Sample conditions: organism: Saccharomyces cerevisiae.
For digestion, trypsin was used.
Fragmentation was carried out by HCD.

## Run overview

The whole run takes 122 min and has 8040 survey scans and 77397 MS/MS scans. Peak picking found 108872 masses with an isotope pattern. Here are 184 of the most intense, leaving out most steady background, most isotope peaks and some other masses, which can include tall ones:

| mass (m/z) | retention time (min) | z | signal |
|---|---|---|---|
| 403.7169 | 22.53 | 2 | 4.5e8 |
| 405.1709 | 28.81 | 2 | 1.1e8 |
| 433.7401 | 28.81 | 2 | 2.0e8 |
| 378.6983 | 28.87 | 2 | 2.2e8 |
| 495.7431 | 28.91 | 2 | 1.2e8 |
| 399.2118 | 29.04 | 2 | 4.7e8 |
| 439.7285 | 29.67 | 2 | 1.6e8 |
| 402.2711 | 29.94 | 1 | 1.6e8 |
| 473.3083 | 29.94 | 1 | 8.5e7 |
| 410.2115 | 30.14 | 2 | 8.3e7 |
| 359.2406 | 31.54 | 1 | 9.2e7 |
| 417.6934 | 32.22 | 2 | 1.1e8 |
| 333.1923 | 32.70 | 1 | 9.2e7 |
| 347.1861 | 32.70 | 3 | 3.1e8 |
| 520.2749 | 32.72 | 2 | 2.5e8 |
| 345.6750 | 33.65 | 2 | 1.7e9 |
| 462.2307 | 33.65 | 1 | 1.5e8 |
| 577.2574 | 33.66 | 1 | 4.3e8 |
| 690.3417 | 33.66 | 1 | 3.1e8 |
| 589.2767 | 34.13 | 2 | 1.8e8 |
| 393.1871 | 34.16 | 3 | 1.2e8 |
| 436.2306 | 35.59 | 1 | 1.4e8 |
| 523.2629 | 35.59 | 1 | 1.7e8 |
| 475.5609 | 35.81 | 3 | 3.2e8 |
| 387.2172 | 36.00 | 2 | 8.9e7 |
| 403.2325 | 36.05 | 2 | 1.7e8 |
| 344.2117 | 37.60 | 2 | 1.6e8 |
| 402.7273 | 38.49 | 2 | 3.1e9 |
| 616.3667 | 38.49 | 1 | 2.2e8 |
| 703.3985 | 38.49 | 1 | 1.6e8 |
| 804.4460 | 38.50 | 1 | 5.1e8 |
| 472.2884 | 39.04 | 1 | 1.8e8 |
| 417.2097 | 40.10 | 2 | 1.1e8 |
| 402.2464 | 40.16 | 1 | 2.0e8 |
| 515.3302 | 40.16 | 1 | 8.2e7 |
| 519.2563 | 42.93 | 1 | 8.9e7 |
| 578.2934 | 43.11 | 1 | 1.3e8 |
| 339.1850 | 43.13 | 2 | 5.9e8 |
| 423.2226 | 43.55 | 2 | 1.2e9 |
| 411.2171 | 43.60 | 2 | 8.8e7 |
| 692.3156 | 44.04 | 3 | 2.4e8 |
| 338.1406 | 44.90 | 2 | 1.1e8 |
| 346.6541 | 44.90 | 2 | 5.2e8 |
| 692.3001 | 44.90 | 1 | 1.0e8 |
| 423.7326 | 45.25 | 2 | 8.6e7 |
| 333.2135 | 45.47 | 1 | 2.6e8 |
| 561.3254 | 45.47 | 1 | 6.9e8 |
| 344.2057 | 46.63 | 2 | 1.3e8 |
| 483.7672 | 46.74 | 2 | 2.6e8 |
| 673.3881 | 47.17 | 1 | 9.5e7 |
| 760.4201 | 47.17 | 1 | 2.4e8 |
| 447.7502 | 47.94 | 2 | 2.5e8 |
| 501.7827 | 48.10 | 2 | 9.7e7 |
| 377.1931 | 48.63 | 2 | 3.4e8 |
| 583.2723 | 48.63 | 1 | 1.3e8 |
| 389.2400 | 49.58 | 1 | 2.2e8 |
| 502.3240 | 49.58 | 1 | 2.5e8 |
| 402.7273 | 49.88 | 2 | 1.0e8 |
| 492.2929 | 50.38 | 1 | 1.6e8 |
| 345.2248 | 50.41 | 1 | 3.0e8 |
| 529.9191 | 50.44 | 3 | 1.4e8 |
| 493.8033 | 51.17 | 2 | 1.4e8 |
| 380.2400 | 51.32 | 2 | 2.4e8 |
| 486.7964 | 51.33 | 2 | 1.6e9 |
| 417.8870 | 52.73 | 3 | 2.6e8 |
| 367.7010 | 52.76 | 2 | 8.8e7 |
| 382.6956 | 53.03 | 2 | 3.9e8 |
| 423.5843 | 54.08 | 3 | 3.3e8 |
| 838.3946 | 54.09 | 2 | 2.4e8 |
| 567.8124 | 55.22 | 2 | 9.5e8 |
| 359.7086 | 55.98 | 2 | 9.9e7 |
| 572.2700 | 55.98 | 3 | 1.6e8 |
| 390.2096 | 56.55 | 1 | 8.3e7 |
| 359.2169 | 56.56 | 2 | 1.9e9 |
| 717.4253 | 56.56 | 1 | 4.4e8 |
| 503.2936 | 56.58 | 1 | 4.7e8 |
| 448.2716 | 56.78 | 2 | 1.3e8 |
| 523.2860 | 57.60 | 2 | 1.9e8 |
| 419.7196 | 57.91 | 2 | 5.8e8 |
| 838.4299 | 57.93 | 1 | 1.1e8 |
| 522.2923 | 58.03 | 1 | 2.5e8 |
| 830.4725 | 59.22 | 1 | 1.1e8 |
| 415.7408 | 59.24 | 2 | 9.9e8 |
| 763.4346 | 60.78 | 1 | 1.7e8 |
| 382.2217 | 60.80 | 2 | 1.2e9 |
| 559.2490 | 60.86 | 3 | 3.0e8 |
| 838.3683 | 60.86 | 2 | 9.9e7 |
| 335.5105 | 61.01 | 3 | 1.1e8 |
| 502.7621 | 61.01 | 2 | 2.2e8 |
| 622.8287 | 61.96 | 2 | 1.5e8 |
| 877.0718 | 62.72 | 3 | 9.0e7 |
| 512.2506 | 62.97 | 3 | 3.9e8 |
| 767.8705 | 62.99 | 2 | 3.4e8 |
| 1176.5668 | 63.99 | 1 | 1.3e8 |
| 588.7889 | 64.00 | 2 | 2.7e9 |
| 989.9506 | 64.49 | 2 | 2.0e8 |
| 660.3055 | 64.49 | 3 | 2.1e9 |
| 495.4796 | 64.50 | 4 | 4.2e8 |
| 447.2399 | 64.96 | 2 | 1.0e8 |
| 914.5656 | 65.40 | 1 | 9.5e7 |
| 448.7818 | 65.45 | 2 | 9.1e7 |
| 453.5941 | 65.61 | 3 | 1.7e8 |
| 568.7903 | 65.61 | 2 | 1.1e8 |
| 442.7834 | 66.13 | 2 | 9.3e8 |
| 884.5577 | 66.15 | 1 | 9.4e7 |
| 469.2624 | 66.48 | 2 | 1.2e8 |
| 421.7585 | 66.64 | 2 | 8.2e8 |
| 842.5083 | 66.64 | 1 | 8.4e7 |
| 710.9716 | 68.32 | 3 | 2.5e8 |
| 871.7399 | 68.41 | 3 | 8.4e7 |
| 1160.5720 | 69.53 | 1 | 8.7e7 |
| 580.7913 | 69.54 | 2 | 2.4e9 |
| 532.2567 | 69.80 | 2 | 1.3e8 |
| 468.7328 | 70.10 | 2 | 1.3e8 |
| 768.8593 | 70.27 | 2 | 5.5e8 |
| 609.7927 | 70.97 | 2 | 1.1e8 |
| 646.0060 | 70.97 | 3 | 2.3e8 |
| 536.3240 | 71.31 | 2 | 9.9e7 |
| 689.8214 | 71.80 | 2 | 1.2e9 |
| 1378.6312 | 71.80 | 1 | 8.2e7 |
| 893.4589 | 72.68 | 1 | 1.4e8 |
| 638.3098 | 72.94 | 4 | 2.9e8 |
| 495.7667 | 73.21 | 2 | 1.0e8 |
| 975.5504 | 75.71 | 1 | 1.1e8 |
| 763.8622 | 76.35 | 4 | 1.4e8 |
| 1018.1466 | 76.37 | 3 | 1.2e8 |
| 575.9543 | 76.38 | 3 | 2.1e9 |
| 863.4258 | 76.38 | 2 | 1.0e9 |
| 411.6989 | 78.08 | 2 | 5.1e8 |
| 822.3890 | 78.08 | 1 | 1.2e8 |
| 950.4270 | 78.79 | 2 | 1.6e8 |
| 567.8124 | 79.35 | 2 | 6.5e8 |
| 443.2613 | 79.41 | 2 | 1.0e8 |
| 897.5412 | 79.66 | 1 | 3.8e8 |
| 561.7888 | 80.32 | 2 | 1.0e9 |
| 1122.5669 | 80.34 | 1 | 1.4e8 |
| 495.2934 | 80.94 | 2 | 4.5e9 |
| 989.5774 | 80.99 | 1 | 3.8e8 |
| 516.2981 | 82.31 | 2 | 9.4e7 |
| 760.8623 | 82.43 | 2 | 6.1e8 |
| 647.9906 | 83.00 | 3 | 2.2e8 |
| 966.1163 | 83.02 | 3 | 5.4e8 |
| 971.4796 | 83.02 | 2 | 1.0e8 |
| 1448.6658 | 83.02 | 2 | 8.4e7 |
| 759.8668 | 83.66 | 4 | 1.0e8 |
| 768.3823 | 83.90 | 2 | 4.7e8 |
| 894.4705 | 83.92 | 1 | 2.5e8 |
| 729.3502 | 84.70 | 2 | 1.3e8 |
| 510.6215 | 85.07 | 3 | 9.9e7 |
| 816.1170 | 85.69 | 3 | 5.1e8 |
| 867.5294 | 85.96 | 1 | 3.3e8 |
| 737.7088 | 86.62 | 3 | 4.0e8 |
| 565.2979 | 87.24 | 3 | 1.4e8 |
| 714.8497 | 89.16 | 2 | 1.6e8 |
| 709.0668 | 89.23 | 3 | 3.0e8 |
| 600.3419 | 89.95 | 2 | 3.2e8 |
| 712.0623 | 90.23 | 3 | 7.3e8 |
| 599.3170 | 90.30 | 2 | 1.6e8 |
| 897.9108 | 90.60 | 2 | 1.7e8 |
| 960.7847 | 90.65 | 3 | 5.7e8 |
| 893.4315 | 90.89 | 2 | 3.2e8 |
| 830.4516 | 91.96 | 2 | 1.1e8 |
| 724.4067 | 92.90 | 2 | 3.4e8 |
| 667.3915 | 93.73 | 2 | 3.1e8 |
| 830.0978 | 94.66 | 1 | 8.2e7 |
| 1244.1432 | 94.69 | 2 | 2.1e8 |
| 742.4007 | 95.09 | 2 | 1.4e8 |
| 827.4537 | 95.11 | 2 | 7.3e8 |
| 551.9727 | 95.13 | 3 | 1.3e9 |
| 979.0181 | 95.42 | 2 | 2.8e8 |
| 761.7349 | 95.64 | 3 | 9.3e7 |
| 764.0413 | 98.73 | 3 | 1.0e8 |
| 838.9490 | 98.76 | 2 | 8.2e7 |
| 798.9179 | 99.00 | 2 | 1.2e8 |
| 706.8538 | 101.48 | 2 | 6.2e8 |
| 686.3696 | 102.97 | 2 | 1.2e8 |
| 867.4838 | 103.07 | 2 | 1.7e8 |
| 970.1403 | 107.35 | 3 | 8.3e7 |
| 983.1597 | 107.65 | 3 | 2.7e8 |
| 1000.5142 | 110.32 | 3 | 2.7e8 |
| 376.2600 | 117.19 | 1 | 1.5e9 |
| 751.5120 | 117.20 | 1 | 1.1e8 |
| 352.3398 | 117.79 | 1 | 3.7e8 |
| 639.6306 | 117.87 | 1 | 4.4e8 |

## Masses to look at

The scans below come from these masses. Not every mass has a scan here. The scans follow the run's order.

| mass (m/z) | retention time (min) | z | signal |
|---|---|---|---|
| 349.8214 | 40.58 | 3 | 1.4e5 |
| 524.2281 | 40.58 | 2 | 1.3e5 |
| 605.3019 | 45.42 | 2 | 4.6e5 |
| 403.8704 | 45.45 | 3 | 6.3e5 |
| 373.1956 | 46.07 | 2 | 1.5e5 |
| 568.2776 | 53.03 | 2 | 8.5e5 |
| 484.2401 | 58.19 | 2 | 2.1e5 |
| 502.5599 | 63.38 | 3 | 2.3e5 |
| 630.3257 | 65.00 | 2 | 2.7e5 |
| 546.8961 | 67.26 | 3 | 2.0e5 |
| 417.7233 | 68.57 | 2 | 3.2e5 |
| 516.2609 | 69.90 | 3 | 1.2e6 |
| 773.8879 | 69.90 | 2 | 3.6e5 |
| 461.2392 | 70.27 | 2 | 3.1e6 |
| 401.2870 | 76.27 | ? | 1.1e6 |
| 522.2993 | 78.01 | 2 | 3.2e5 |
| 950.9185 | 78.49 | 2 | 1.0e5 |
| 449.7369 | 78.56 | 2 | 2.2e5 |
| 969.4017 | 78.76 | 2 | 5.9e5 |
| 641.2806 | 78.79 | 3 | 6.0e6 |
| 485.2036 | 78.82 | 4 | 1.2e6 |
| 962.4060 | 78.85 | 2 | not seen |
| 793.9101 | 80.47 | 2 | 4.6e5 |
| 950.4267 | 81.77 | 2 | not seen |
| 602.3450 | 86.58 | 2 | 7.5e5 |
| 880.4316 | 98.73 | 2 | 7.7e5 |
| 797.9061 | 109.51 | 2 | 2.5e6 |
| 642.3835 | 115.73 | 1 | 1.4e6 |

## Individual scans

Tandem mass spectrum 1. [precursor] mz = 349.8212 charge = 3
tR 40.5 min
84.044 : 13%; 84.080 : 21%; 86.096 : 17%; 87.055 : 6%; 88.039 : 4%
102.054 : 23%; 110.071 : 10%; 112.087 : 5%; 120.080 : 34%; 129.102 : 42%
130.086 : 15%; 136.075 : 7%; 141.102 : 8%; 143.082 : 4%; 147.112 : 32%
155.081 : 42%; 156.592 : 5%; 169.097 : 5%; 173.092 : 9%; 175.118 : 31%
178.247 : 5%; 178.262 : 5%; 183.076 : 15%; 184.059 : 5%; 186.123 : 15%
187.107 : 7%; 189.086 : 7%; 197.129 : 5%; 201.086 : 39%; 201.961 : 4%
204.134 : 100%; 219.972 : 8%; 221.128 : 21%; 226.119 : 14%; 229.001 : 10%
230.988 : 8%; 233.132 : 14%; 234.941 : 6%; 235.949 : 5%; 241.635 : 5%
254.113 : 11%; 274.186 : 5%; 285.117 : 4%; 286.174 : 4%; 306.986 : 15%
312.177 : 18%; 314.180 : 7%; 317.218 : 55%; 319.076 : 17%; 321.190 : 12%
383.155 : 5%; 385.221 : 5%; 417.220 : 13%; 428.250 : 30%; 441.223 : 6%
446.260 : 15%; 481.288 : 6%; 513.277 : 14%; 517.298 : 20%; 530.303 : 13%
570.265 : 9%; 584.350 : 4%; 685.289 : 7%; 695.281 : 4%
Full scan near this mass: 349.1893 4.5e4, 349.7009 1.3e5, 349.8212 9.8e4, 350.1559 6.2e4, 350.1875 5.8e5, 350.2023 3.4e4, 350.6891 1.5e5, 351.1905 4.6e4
Leading candidate: TFNDEEHR
Probability correct: 0.99
Matched peaks:
mz,ion
175.118,y1
312.177,y2
156.592,y2++
441.223,y3
570.265,y4
685.289,y5
221.128,a2
84.044,imm(E-H2O)
87.055,imm(N)
88.039,imm(D)
102.054,imm(E)
110.071,imm(H)
112.087,imm(R-NH3)
120.080,imm(F)

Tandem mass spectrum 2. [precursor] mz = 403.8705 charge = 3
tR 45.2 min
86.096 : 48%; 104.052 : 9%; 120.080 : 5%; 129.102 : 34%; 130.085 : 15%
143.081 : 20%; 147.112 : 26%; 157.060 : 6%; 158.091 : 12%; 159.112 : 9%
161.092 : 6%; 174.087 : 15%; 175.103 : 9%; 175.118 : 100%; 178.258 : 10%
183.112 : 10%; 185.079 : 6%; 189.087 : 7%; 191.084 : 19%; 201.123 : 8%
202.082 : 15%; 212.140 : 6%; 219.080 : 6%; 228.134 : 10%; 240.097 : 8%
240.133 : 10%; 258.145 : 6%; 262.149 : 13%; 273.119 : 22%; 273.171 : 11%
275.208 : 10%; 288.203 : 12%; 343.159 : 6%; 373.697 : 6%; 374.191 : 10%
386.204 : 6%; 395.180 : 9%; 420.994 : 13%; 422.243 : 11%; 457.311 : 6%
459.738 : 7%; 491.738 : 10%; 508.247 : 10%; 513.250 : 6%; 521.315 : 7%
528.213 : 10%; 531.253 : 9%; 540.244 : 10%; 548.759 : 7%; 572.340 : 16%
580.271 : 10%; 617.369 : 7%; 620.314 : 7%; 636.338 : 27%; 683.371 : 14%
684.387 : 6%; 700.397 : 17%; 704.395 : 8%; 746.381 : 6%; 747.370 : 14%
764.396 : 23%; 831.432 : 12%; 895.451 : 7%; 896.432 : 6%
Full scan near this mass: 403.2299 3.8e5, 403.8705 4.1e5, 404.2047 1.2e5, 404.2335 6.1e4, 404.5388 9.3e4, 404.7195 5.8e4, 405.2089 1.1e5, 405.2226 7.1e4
Leading candidate: INSMQDVM[Oxidation]KK
Probability correct: 0.99
Matched peaks:
mz,ion
147.112,y1
275.208,y2
422.243,y3
521.315,y4
636.338,y5
764.396,y6
491.738,y8++
548.759,y9++
228.134,b2
129.102,y1-H2O
130.085,y1-NH3
457.311,y4-CH4SO
572.340,y5-CH4SO
700.397,y6-CH4SO
746.381,y6-H2O
747.370,y6-NH3
373.697,y6-H2O++
374.191,y6-NH3++
459.738,y8-CH4SO++
540.244,y9-NH3++
343.159,int QDV
86.096,imm(L/I)
104.052,imm(M)

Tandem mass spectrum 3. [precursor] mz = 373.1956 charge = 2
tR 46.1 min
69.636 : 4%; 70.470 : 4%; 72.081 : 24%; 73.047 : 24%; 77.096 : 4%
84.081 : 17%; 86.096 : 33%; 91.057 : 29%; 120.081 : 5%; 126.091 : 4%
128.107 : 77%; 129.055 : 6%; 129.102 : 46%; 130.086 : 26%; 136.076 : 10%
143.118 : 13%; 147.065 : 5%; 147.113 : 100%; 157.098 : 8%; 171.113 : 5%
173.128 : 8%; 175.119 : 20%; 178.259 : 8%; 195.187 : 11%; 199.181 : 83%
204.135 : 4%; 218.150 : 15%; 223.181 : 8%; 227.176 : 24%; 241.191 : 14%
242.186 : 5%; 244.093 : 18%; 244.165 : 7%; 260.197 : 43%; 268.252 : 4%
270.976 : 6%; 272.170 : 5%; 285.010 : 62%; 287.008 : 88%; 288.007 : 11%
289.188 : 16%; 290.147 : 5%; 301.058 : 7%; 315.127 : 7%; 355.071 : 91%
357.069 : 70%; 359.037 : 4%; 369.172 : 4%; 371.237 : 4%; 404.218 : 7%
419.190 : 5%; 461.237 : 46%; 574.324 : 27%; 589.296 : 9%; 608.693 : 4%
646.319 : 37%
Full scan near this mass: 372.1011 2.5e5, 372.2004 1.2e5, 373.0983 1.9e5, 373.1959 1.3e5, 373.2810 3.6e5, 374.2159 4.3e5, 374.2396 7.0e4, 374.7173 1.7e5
Leading candidate: VGGIEDR
Probability correct: 0.90
Matched peaks:
mz,ion
175.119,y1
290.147,y2
419.190,y3
589.296,y5
646.319,y6
157.098,b2
129.102,a2
72.081,imm(V)
86.096,imm(L/I)

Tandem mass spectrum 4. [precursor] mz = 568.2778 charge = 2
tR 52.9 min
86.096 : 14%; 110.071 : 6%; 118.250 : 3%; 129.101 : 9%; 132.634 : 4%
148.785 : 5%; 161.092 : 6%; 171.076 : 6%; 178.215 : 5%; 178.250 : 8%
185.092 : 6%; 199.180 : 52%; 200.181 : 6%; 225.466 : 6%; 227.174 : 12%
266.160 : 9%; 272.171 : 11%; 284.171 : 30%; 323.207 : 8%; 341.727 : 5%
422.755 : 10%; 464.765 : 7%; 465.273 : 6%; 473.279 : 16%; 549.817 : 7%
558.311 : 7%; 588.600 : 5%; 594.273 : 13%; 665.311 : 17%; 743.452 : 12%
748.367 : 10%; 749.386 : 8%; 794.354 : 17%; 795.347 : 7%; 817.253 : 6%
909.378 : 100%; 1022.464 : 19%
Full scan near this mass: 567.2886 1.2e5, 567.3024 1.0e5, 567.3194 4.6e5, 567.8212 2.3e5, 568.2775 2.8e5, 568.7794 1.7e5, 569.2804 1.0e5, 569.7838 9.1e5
Leading candidate: LLDEASTSGDK
Probability correct: 0.99
Matched peaks:
mz,ion
594.273,y6
665.311,y7
794.354,y8
909.378,y9
1022.464,y10
227.174,b2
129.101,y1-H2O
199.180,a2
86.096,imm(L/I)

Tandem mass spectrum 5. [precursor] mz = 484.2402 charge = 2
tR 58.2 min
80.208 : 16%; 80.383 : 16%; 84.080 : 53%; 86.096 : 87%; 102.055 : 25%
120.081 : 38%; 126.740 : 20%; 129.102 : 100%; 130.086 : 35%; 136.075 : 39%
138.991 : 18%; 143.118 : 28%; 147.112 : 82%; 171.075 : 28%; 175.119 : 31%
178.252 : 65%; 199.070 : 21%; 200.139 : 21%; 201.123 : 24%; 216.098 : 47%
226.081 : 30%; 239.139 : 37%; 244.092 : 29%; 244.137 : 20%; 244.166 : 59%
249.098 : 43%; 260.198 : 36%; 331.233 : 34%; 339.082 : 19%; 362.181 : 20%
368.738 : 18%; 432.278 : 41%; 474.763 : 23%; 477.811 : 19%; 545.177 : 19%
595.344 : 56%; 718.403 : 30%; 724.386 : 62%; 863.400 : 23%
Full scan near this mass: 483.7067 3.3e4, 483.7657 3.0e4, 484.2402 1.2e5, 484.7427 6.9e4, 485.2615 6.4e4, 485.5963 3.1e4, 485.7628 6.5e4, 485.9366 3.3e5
Leading candidate: NEEYTALK
Probability correct: 0.99
Matched peaks:
mz,ion
147.112,y1
260.198,y2
331.233,y3
432.278,y4
595.344,y5
724.386,y6
244.092,b2
129.102,y1-H2O
130.086,y1-NH3
226.081,b2-H2O
216.098,a2
84.080,imm(K-NH3)
86.096,imm(L/I)
102.055,imm(E)
136.075,imm(Y)

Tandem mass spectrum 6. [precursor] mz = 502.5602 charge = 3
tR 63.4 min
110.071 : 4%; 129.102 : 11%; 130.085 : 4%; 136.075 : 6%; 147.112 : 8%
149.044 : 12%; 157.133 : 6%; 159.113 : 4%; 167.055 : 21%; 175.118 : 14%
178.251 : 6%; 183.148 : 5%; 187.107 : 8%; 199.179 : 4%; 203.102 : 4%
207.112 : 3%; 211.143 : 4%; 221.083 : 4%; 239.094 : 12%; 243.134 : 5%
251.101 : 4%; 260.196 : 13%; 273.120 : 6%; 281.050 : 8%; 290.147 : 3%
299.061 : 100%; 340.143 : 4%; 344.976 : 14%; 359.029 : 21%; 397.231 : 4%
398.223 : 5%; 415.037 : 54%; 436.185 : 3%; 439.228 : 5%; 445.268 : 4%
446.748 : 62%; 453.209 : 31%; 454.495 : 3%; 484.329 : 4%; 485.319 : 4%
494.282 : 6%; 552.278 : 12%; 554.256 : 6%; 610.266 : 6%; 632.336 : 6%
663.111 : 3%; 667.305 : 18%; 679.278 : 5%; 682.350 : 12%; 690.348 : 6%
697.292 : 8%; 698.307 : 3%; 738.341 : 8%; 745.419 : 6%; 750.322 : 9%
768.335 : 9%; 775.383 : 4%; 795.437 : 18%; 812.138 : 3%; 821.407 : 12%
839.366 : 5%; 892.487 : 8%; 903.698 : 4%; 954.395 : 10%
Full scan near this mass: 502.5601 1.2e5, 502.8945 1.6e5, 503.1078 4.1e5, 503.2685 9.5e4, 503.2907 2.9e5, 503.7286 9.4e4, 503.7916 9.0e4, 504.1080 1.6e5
Leading candidate: [Acetyl]-FPHGESAADVYDR
Probability correct: 0.70
Matched peaks:
mz,ion
175.118,y1
290.147,y2
453.209,y3
552.278,y4
667.305,y5
738.341,y6
610.266,b5
697.292,b6
768.335,b7
839.366,b8
954.395,b9
273.120,y2-NH3
436.185,y3-NH3
679.278,b6-H2O
340.143,b6-H2O++
750.322,b7-H2O
110.071,imm(H)
136.075,imm(Y)

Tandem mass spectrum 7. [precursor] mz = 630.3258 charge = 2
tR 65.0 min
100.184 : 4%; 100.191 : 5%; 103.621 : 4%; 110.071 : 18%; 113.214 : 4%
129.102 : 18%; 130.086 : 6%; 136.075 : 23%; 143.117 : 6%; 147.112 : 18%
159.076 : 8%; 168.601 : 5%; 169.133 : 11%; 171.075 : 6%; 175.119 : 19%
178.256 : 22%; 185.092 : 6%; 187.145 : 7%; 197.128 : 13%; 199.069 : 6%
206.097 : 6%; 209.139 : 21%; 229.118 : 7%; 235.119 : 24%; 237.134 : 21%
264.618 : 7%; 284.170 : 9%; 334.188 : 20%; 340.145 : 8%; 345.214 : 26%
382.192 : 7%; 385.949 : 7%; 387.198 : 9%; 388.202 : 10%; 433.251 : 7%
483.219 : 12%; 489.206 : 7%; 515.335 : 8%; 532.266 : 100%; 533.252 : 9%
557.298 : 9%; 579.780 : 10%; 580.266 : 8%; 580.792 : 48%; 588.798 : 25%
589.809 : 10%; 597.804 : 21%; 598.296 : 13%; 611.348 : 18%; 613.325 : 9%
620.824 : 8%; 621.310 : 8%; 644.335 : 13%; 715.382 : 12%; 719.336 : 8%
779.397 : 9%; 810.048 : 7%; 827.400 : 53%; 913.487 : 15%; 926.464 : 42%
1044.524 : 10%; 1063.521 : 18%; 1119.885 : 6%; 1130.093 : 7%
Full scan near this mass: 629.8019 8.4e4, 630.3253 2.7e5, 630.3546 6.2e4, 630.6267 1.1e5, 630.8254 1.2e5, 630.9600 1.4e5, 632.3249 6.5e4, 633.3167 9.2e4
Leading candidate: VPHVYTMSPTK
Probability correct: 0.99
Matched peaks:
mz,ion
147.112,y1
345.214,y3
827.400,y7
926.464,y8
1063.521,y9
532.266,y9++
580.792,y10++
197.128,b2
334.188,b3
433.251,b4
129.102,y1-H2O
130.086,y1-NH3
169.133,a2
185.092,int SP
209.139,int HV-CO
235.119,int PH
237.134,int HV
598.296,int PHVYT
110.071,imm(H)
136.075,imm(Y)

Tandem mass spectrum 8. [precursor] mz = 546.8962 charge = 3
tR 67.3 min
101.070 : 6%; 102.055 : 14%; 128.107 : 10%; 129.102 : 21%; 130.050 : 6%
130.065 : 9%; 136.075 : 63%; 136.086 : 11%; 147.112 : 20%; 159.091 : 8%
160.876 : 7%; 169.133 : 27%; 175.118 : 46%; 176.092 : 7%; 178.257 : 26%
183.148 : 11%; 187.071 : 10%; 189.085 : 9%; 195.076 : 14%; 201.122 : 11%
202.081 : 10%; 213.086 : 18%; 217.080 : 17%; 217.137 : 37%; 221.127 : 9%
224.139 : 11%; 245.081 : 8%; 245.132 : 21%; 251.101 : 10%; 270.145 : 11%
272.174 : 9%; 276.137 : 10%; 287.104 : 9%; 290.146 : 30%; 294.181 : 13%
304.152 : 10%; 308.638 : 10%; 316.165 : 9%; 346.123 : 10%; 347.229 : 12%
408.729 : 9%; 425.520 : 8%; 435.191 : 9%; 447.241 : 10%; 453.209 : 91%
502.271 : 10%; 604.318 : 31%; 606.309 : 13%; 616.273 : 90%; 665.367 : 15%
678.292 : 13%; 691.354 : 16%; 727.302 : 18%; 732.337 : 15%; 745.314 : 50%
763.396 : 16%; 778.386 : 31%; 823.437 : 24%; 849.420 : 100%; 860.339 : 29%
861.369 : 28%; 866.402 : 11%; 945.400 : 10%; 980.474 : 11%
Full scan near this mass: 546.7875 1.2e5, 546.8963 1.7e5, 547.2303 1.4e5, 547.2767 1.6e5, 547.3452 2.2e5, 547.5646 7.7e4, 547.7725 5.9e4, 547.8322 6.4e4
Leading candidate: M[Oxidation]KTWDTDEYYDR
Probability correct: 0.99
Matched peaks:
mz,ion
175.118,y1
290.146,y2
453.209,y3
616.273,y4
308.638,y4++
745.314,y5
860.339,y6
276.137,b2
678.292,b5
727.302,y5-H2O
346.123,int TDE
102.055,imm(E)
136.075,imm(Y)
159.091,imm(W)
Likely interfering peptide: LMASSPQFGR, charge 2, m/z 547.28; its peaks: b2 245.132, y5 604.318, y6 691.354, y7 778.386, y8 849.420

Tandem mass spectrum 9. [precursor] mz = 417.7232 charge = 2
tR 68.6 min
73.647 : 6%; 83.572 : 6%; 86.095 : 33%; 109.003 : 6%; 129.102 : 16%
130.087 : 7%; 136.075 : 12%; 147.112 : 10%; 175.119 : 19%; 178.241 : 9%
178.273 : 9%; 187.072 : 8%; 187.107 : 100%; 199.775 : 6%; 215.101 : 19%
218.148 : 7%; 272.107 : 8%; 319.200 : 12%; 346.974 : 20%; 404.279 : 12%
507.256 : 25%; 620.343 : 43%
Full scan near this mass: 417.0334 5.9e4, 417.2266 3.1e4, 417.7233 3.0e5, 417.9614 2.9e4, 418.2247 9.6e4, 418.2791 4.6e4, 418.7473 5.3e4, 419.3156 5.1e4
Leading candidate: DVLGMTAK
Probability correct: 0.99
Matched peaks:
mz,ion
147.112,y1
218.148,y2
319.200,y3
507.256,y5
620.343,y6
215.101,b2
129.102,y1-H2O
130.087,y1-NH3
187.107,a2
86.095,imm(L/I)

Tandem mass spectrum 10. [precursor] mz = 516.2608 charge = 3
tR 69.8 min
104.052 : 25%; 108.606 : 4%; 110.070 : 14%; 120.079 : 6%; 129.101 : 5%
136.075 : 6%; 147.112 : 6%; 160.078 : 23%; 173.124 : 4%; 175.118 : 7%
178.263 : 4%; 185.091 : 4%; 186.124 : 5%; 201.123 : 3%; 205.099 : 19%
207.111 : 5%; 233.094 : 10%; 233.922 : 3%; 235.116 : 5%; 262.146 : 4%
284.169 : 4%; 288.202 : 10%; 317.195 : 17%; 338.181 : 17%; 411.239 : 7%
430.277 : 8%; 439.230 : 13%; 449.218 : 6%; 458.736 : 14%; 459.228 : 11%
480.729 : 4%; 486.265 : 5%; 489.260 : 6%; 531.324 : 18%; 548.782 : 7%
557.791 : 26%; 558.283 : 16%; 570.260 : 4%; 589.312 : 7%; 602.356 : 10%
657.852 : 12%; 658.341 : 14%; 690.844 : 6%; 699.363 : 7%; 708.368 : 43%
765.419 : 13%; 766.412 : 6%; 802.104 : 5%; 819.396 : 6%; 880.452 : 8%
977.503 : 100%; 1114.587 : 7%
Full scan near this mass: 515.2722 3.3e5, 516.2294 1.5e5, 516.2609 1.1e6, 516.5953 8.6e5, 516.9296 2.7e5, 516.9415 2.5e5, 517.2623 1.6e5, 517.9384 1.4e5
Leading candidate: MTTVHPDYATLAAR
Probability correct: 0.99
Matched peaks:
mz,ion
175.118,y1
317.195,y3
430.277,y4
531.324,y5
602.356,y6
765.419,y7
880.452,y8
977.503,y9
489.260,y9++
557.791,y10++
657.852,y12++
708.368,y13++
233.094,b2
570.260,b5
548.782,y10-H2O++
699.363,y13-H2O++
205.099,a2
201.123,int TV
338.181,int TVH
439.230,int TTVH
104.052,imm(M)
110.070,imm(H)
136.075,imm(Y)

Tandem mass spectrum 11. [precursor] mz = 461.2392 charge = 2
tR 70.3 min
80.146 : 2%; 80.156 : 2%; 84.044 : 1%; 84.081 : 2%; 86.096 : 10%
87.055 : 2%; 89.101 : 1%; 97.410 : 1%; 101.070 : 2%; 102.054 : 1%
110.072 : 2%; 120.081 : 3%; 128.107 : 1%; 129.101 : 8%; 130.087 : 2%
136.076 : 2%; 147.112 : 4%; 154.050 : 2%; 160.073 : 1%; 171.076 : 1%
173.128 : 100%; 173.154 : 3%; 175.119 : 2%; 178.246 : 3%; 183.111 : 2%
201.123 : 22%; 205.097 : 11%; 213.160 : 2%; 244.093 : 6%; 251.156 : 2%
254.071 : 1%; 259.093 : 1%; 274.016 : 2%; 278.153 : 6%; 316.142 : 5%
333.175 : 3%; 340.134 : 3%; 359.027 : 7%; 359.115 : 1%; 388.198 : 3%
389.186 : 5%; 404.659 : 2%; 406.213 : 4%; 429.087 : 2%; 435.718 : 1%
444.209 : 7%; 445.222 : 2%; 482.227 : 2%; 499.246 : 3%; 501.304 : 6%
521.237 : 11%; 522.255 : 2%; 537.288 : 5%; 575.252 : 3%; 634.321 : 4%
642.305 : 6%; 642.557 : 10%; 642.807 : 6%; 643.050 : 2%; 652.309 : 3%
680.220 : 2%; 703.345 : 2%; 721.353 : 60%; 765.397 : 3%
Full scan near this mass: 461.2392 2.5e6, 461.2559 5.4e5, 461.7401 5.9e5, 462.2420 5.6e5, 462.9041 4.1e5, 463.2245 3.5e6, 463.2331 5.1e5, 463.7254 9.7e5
Leading candidate: SISLDQMK
Probability correct: 0.99
Matched peaks:
mz,ion
147.112,y1
278.153,y2
406.213,y3
521.237,y4
634.321,y5
721.353,y6
201.123,b2
129.101,y1-H2O
130.087,y1-NH3
388.198,y3-H2O
389.186,y3-NH3
703.345,y6-H2O
183.111,b2-H2O
173.128,a2
244.093,int DQ
444.209,int SLDQ
84.044,imm(Q-NH3)
84.081,imm(K-NH3)
86.096,imm(L/I)
101.070,imm(Q)

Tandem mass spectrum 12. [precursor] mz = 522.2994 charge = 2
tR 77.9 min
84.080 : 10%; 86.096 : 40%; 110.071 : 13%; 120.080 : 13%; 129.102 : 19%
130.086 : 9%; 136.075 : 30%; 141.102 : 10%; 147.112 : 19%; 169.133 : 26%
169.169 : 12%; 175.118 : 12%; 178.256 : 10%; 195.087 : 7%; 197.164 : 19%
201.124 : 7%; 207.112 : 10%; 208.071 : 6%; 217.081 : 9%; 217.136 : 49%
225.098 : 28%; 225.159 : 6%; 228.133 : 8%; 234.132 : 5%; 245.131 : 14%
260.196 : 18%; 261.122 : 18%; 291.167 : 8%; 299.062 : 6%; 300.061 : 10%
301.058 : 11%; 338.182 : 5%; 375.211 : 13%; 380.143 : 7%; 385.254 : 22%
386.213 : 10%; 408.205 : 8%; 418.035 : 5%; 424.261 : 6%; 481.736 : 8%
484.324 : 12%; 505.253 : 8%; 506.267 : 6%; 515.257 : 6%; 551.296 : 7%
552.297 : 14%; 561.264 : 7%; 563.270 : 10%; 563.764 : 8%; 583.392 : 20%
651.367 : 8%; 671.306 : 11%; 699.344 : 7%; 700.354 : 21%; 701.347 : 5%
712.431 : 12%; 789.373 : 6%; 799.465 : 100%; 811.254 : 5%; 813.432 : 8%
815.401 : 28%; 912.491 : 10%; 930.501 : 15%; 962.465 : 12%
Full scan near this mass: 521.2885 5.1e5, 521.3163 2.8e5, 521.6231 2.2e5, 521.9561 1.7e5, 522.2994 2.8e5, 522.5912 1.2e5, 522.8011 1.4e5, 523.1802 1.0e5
Leading candidate: IMSEVVPLR
Probability correct: 0.99
Matched peaks:
mz,ion
175.118,y1
385.254,y3
484.324,y4
583.392,y5
712.431,y6
799.465,y7
930.501,y8
245.131,b2
912.491,y8-H2O
217.136,a2
86.096,imm(L/I)

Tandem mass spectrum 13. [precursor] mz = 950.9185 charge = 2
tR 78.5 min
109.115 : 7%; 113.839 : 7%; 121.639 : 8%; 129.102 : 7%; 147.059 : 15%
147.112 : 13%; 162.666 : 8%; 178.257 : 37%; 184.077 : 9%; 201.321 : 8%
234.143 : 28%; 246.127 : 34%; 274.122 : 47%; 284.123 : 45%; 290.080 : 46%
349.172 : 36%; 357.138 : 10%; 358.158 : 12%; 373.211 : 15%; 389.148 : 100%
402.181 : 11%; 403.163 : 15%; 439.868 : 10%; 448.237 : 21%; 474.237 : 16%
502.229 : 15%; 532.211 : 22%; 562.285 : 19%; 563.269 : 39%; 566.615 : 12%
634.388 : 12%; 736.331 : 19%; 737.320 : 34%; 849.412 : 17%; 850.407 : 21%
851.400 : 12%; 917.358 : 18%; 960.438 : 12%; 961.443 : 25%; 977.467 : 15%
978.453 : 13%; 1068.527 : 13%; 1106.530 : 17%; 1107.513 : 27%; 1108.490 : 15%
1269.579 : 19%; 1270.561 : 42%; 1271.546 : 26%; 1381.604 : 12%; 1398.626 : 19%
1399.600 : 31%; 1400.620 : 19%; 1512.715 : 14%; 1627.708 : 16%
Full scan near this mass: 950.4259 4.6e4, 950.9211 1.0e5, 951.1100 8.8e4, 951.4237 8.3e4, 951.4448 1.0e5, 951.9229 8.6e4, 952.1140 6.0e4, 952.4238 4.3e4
Leading candidate: VC[+71.0371]DIEYEQ[+0.9840]LC[+71.0371]NVDSK
Probability correct: 0.40
Close rivals: VC[+71.0371]DIEYEQLC[+71.0371]N[+0.9840]VDSK 0.30
Matched peaks, taking the likeliest candidate:
mz,ion
147.112,y1
234.143,y2
349.172,y3
448.237,y4
562.285,y5
736.331,y6
849.412,y7
978.453,y8
1107.513,y9
1270.561,y10
1399.600,y11
1627.708,y13
274.122,b2
389.148,b3
502.229,b4
129.102,y1-H2O
960.438,y8-H2O
961.443,y8-NH3
1381.604,y11-H2O
246.127,a2
474.237,a4
290.080,int C[+71.0371]D
358.158,int DIE
402.181,int LC[+71.0371]N
403.163,int C[+71.0371]DI

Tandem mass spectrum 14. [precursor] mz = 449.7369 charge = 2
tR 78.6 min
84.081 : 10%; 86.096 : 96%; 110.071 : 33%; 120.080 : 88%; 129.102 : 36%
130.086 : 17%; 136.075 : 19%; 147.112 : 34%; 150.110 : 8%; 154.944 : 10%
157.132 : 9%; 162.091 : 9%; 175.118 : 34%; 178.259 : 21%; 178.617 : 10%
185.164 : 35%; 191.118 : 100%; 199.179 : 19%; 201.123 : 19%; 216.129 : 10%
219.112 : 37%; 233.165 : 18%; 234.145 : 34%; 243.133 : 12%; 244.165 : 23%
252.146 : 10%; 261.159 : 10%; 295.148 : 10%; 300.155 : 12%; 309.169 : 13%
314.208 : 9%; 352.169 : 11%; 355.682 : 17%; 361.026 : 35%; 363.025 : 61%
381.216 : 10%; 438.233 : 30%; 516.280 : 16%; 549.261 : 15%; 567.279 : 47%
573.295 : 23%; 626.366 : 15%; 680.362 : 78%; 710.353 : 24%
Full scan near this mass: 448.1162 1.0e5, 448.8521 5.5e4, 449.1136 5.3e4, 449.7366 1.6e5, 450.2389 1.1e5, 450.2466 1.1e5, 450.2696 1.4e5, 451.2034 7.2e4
Leading candidate: AFIEGFSK
Probability correct: 0.99
Matched peaks:
mz,ion
147.112,y1
234.145,y2
381.216,y3
438.233,y4
567.279,y5
680.362,y6
219.112,b2
129.102,y1-H2O
130.086,y1-NH3
549.261,y5-H2O
191.118,a2
233.165,int FI-CO
243.133,int IE
261.159,int FI
300.155,int IEG
84.081,imm(K-NH3)
86.096,imm(L/I)
120.080,imm(F)

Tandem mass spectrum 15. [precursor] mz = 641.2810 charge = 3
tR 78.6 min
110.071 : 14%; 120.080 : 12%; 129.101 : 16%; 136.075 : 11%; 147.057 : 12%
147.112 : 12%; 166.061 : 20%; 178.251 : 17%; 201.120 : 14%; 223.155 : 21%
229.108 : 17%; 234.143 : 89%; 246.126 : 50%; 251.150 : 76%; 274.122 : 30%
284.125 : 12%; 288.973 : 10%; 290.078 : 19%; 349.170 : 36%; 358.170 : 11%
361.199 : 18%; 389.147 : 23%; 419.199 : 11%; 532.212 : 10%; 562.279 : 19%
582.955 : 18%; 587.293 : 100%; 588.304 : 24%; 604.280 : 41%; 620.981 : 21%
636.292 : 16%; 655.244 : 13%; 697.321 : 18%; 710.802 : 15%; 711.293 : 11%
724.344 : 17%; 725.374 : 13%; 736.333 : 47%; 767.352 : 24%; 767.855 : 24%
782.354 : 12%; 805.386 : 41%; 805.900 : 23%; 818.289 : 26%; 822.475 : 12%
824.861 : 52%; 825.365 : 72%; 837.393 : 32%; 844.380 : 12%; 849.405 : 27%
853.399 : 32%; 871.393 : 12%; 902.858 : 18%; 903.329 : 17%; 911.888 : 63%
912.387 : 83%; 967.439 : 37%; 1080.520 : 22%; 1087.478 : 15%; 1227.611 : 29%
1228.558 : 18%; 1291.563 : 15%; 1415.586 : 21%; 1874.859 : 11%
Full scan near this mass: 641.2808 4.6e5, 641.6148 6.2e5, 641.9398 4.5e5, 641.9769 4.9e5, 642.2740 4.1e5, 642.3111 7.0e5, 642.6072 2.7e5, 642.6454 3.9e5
Leading candidate: VC[Propionamide]DIEYEQLC[Propionamide]NVDSK with a sodium ion in place of a proton (+21.982 Da) (unlocalised)
Probability correct: 0.40
Matched peaks:
mz,ion
147.112,y1
234.143,y2
349.170,y3
562.279,y5
736.333,y6
849.405,y7
1291.563,y10
710.802,y11++
767.352,y12++
824.861,y13++
911.888,y14++
274.122,b2
389.147,b3
129.101,y1-H2O
246.126,a2
136.075,imm(Y)
767.855,y12++ isotope
825.365,y13++ isotope
912.387,y14++ isotope

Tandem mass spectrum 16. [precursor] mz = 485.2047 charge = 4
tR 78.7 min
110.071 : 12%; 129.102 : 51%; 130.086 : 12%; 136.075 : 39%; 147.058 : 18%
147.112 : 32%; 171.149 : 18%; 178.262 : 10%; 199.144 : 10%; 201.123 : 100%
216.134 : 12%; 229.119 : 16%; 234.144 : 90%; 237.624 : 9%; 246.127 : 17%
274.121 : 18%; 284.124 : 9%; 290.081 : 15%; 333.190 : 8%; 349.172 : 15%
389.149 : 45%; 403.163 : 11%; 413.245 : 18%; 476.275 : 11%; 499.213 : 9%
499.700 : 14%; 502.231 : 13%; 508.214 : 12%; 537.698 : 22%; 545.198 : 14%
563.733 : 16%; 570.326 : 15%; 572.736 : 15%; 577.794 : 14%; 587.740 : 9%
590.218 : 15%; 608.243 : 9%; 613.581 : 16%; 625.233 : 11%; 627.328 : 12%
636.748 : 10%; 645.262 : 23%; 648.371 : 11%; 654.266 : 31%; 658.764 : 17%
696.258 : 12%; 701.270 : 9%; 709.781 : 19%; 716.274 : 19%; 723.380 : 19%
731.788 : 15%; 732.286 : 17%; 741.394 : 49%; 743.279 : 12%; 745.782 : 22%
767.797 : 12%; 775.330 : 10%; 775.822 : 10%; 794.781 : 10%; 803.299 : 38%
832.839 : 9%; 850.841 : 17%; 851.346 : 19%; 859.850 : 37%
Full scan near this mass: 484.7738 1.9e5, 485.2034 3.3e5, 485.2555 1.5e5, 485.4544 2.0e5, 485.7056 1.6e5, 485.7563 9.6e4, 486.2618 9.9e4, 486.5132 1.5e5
Leading candidate: VC[Propionamide]DIEYEQLC[Propionamide]NVDSK, carrying a calcium ion in place of two protons (+37.947 Da) at an undetermined site
Probability correct: 0.40
Matched peaks:
mz,ion
147.112,y1
234.144,y2
349.172,y3
572.736,y9++
654.266,y10++
775.330,y12++
832.839,y13++
274.121,b2
389.149,b3
502.231,b4
129.102,y1-H2O
130.086,y1-NH3
216.134,y2-H2O
563.733,y9-H2O++
645.262,y10-H2O++
709.781,y11-H2O++
246.127,a2
403.163,int C[+71.0371]DI
136.075,imm(Y)

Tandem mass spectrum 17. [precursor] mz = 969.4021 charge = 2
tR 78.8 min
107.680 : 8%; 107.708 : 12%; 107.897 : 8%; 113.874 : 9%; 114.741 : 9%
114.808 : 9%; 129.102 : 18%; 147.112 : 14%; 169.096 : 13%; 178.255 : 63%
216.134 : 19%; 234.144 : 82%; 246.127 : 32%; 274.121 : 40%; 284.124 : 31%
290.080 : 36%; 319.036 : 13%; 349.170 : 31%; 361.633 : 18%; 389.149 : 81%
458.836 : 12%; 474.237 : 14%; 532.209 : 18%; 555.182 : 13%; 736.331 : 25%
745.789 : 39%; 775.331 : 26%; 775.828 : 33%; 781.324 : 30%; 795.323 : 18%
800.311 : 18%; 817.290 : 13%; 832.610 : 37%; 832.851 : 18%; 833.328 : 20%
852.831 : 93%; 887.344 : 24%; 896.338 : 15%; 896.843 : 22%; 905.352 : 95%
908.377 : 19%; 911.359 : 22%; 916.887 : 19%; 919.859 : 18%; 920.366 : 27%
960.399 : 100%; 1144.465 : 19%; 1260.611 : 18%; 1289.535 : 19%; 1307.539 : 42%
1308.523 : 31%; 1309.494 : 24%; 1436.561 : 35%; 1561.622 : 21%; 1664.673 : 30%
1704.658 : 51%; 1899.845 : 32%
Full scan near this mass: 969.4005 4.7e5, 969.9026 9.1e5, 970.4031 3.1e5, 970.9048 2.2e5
Leading candidate: VC[Propionamide]DIEYEQLC[Propionamide]NVDSK with a calcium ion in place of two protons (+37.947 Da) (unlocalised)
Probability correct: 0.40
Matched peaks:
mz,ion
147.112,y1
234.144,y2
349.170,y3
736.331,y6
1144.465,y9
1307.539,y10
1436.561,y11
775.331,y12++
1664.673,y13
832.851,y13++
919.859,y14++
274.121,b2
389.149,b3
1704.658,b13
129.102,y1-H2O
216.134,y2-H2O
1289.535,y10-H2O
911.359,y14-NH3++
246.127,a2
960.399,parent-H2O++
290.080,int C[+71.0371]D
532.209,int C[+71.0371]DIE
775.828,y12++ isotope
920.366,y14++ isotope

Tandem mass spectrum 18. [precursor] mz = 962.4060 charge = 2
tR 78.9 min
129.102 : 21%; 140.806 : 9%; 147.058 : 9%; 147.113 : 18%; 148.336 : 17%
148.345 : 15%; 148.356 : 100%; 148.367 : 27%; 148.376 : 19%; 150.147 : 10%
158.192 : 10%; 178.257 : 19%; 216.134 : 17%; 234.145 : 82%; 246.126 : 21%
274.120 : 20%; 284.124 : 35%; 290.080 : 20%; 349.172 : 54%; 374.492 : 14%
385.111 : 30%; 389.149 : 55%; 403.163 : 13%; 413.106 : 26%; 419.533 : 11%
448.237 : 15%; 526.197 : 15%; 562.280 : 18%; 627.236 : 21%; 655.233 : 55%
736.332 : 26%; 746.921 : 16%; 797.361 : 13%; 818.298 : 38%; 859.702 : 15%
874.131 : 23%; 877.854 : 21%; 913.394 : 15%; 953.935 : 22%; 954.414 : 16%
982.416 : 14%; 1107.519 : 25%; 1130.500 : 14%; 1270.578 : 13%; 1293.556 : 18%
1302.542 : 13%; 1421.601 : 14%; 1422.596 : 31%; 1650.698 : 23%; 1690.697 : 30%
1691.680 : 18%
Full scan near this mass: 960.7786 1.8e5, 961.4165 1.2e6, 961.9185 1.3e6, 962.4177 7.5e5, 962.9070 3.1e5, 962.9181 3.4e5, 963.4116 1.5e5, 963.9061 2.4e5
Leading candidate: VC[Propionamide]DIEYEQLC[Propionamide]NVDSK, carrying an aluminium ion in place of three protons (+23.958 Da) at an undetermined site
Probability correct: 0.40
Matched peaks:
mz,ion
147.113,y1
234.145,y2
349.172,y3
448.237,y4
562.280,y5
736.332,y6
1422.596,y11
1650.698,y13
274.120,b2
389.149,b3
655.233,b5
818.298,b6
1690.697,b13
129.102,y1-H2O
216.134,y2-H2O
246.126,a2
627.236,a5
290.080,int C[+71.0371]D
403.163,int C[+71.0371]DI

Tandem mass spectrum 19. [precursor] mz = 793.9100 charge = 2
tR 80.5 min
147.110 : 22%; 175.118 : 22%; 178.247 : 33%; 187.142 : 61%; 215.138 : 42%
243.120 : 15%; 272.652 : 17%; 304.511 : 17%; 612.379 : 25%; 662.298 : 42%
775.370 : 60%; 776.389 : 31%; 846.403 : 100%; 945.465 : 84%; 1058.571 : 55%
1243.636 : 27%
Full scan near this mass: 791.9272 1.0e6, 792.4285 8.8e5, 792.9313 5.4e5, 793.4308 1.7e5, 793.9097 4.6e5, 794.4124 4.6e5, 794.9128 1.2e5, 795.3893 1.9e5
Leading candidate: TLEGQLVAINNSGDR
Probability correct: 0.99
Matched peaks:
mz,ion
175.118,y1
775.370,y7
846.403,y8
945.465,y9
1058.571,y10
1243.636,y12
215.138,b2
187.142,a2

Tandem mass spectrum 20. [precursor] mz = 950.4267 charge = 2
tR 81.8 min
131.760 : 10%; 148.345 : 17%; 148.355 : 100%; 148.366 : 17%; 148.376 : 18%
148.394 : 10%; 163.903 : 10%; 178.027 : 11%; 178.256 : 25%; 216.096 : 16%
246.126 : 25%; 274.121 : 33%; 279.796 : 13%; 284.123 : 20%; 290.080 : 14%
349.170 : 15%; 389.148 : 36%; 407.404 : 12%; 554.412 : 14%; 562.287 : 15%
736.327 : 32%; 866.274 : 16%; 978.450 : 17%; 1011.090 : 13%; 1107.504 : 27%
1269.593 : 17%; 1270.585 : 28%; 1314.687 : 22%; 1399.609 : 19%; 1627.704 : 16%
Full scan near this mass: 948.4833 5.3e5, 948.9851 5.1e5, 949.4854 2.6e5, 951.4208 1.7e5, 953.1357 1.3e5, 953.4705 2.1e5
Leading candidate: VC[+71.0371]DIEYEQLC[+71.0371]NVDSK
Probability correct: 0.90
Matched peaks:
mz,ion
349.170,y3
562.287,y5
736.327,y6
274.121,b2
389.148,b3
246.126,a2

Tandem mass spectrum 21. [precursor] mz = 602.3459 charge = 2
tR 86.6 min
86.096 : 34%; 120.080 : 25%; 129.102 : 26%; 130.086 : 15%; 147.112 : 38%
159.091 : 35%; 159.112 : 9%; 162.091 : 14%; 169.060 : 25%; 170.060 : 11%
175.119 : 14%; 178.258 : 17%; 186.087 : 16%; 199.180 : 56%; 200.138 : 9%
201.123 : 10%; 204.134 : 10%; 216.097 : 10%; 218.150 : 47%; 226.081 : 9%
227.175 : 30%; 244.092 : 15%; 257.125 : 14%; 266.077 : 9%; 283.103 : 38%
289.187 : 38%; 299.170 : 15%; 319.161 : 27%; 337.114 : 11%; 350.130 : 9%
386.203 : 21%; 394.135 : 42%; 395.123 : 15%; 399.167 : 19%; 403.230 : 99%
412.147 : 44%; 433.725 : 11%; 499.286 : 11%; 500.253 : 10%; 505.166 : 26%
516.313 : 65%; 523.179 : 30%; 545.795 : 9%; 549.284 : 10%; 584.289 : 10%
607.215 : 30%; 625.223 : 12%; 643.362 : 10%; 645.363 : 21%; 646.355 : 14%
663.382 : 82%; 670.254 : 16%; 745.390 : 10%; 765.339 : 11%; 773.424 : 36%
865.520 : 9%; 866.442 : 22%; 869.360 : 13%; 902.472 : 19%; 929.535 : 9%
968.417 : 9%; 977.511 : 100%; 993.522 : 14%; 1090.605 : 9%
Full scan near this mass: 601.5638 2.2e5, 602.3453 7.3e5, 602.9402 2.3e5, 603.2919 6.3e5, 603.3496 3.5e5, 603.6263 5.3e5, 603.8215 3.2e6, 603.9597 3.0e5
Leading candidate: ILGFQQATGLR
Probability correct: 0.98
Matched peaks:
mz,ion
175.119,y1
645.363,y6
773.424,y7
977.511,y9
1090.605,y10
545.795,y10++
227.175,b2
902.472,y8-H2O
199.180,a2
86.096,imm(L/I)
120.080,imm(F)

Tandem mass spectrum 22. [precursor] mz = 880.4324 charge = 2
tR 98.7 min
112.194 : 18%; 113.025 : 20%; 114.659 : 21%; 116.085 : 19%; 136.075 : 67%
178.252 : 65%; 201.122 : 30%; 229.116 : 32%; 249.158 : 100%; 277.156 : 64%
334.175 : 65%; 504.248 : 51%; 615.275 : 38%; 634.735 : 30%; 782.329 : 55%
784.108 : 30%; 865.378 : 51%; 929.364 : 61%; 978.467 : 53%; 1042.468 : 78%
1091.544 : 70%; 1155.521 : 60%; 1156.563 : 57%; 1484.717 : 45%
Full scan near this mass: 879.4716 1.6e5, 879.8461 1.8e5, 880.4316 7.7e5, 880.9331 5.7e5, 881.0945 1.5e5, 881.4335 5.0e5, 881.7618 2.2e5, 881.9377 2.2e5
Leading candidate: LYGASLLLM[Oxidation]YDGDANK
Probability correct: 0.90
Matched peaks:
mz,ion
504.248,y5
782.329,y7
929.364,y8
1042.468,y9
1155.521,y10
277.156,b2
334.175,b3
249.158,a2
201.122,int SL
136.075,imm(Y)

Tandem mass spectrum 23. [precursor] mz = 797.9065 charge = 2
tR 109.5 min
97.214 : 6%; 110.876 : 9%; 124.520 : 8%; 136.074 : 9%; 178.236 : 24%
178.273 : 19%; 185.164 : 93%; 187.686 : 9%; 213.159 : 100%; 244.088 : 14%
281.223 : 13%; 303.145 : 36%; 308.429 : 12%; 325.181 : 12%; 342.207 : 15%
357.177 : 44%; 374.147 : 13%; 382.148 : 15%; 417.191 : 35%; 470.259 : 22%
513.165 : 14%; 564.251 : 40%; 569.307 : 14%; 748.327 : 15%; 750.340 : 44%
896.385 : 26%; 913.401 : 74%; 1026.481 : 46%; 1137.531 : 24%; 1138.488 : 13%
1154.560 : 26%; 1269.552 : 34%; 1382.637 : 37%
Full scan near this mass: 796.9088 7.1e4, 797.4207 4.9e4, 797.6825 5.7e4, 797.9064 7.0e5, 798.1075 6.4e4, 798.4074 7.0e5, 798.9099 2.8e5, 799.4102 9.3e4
Leading candidate: VLLDQIYWFNHF
Probability correct: 0.99
Matched peaks:
mz,ion
303.145,y2
417.191,y3
564.251,y4
750.340,y5
913.401,y6
1026.481,y7
1154.560,y8
1269.552,y9
1382.637,y10
213.159,b2
896.385,y6-NH3
1137.531,y8-NH3
185.164,a2
357.177,int LDQ
470.259,int LLDQ
136.074,imm(Y)

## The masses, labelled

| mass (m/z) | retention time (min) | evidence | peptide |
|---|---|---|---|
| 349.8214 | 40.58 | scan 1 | TFNDEEHR |
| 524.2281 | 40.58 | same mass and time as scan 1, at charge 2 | TFNDEEHR |
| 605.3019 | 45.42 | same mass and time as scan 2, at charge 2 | INSMQDVM[Oxidation]KK |
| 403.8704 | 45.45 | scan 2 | INSMQDVM[Oxidation]KK |
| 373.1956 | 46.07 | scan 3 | VGGIEDR |
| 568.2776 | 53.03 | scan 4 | LLDEASTSGDK |
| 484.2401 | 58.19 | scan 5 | NEEYTALK |
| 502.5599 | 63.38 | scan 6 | [Acetyl]-FPHGESAADVYDR (uncertain) |
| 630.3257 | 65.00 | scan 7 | VPHVYTMSPTK |
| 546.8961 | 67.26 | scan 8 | M[Oxidation]KTWDTDEYYDR |
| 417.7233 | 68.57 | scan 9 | DVLGMTAK |
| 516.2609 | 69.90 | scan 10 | MTTVHPDYATLAAR |
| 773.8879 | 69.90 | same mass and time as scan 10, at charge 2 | MTTVHPDYATLAAR |
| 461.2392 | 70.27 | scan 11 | SISLDQMK |
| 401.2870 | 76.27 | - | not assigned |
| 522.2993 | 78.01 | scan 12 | IMSEVVPLR |
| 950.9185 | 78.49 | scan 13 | VC[+71.0371]DIEYEQ[+0.9840]LC[+71.0371]NVDSK (only a guess) |
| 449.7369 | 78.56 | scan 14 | AFIEGFSK |
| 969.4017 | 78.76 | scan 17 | VC[Propionamide]DIEYEQLC[Propionamide]NVDSK, carrying a calcium ion in place of two protons (+37.947 Da) at an undetermined site (only a guess) |
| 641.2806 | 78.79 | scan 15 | VC[Propionamide]DIEYEQLC[Propionamide]NVDSK and a sodium ion in place of a proton (+21.982 Da), position not fixed by the fragments (only a guess) |
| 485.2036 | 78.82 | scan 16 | VC[Propionamide]DIEYEQLC[Propionamide]NVDSK with a calcium ion in place of two protons (+37.947 Da); the site is not settled (only a guess) |
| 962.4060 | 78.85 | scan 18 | VC[Propionamide]DIEYEQLC[Propionamide]NVDSK, carrying an aluminium ion in place of three protons (+23.958 Da) at an undetermined site (only a guess) |
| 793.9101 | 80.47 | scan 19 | TLEGQLVAINNSGDR |
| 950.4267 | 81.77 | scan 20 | VC[+71.0371]DIEYEQLC[+71.0371]NVDSK |
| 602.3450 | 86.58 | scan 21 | ILGFQQATGLR |
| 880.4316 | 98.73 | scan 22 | LYGASLLLM[Oxidation]YDGDANK |
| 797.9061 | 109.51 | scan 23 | VLLDQIYWFNHF |
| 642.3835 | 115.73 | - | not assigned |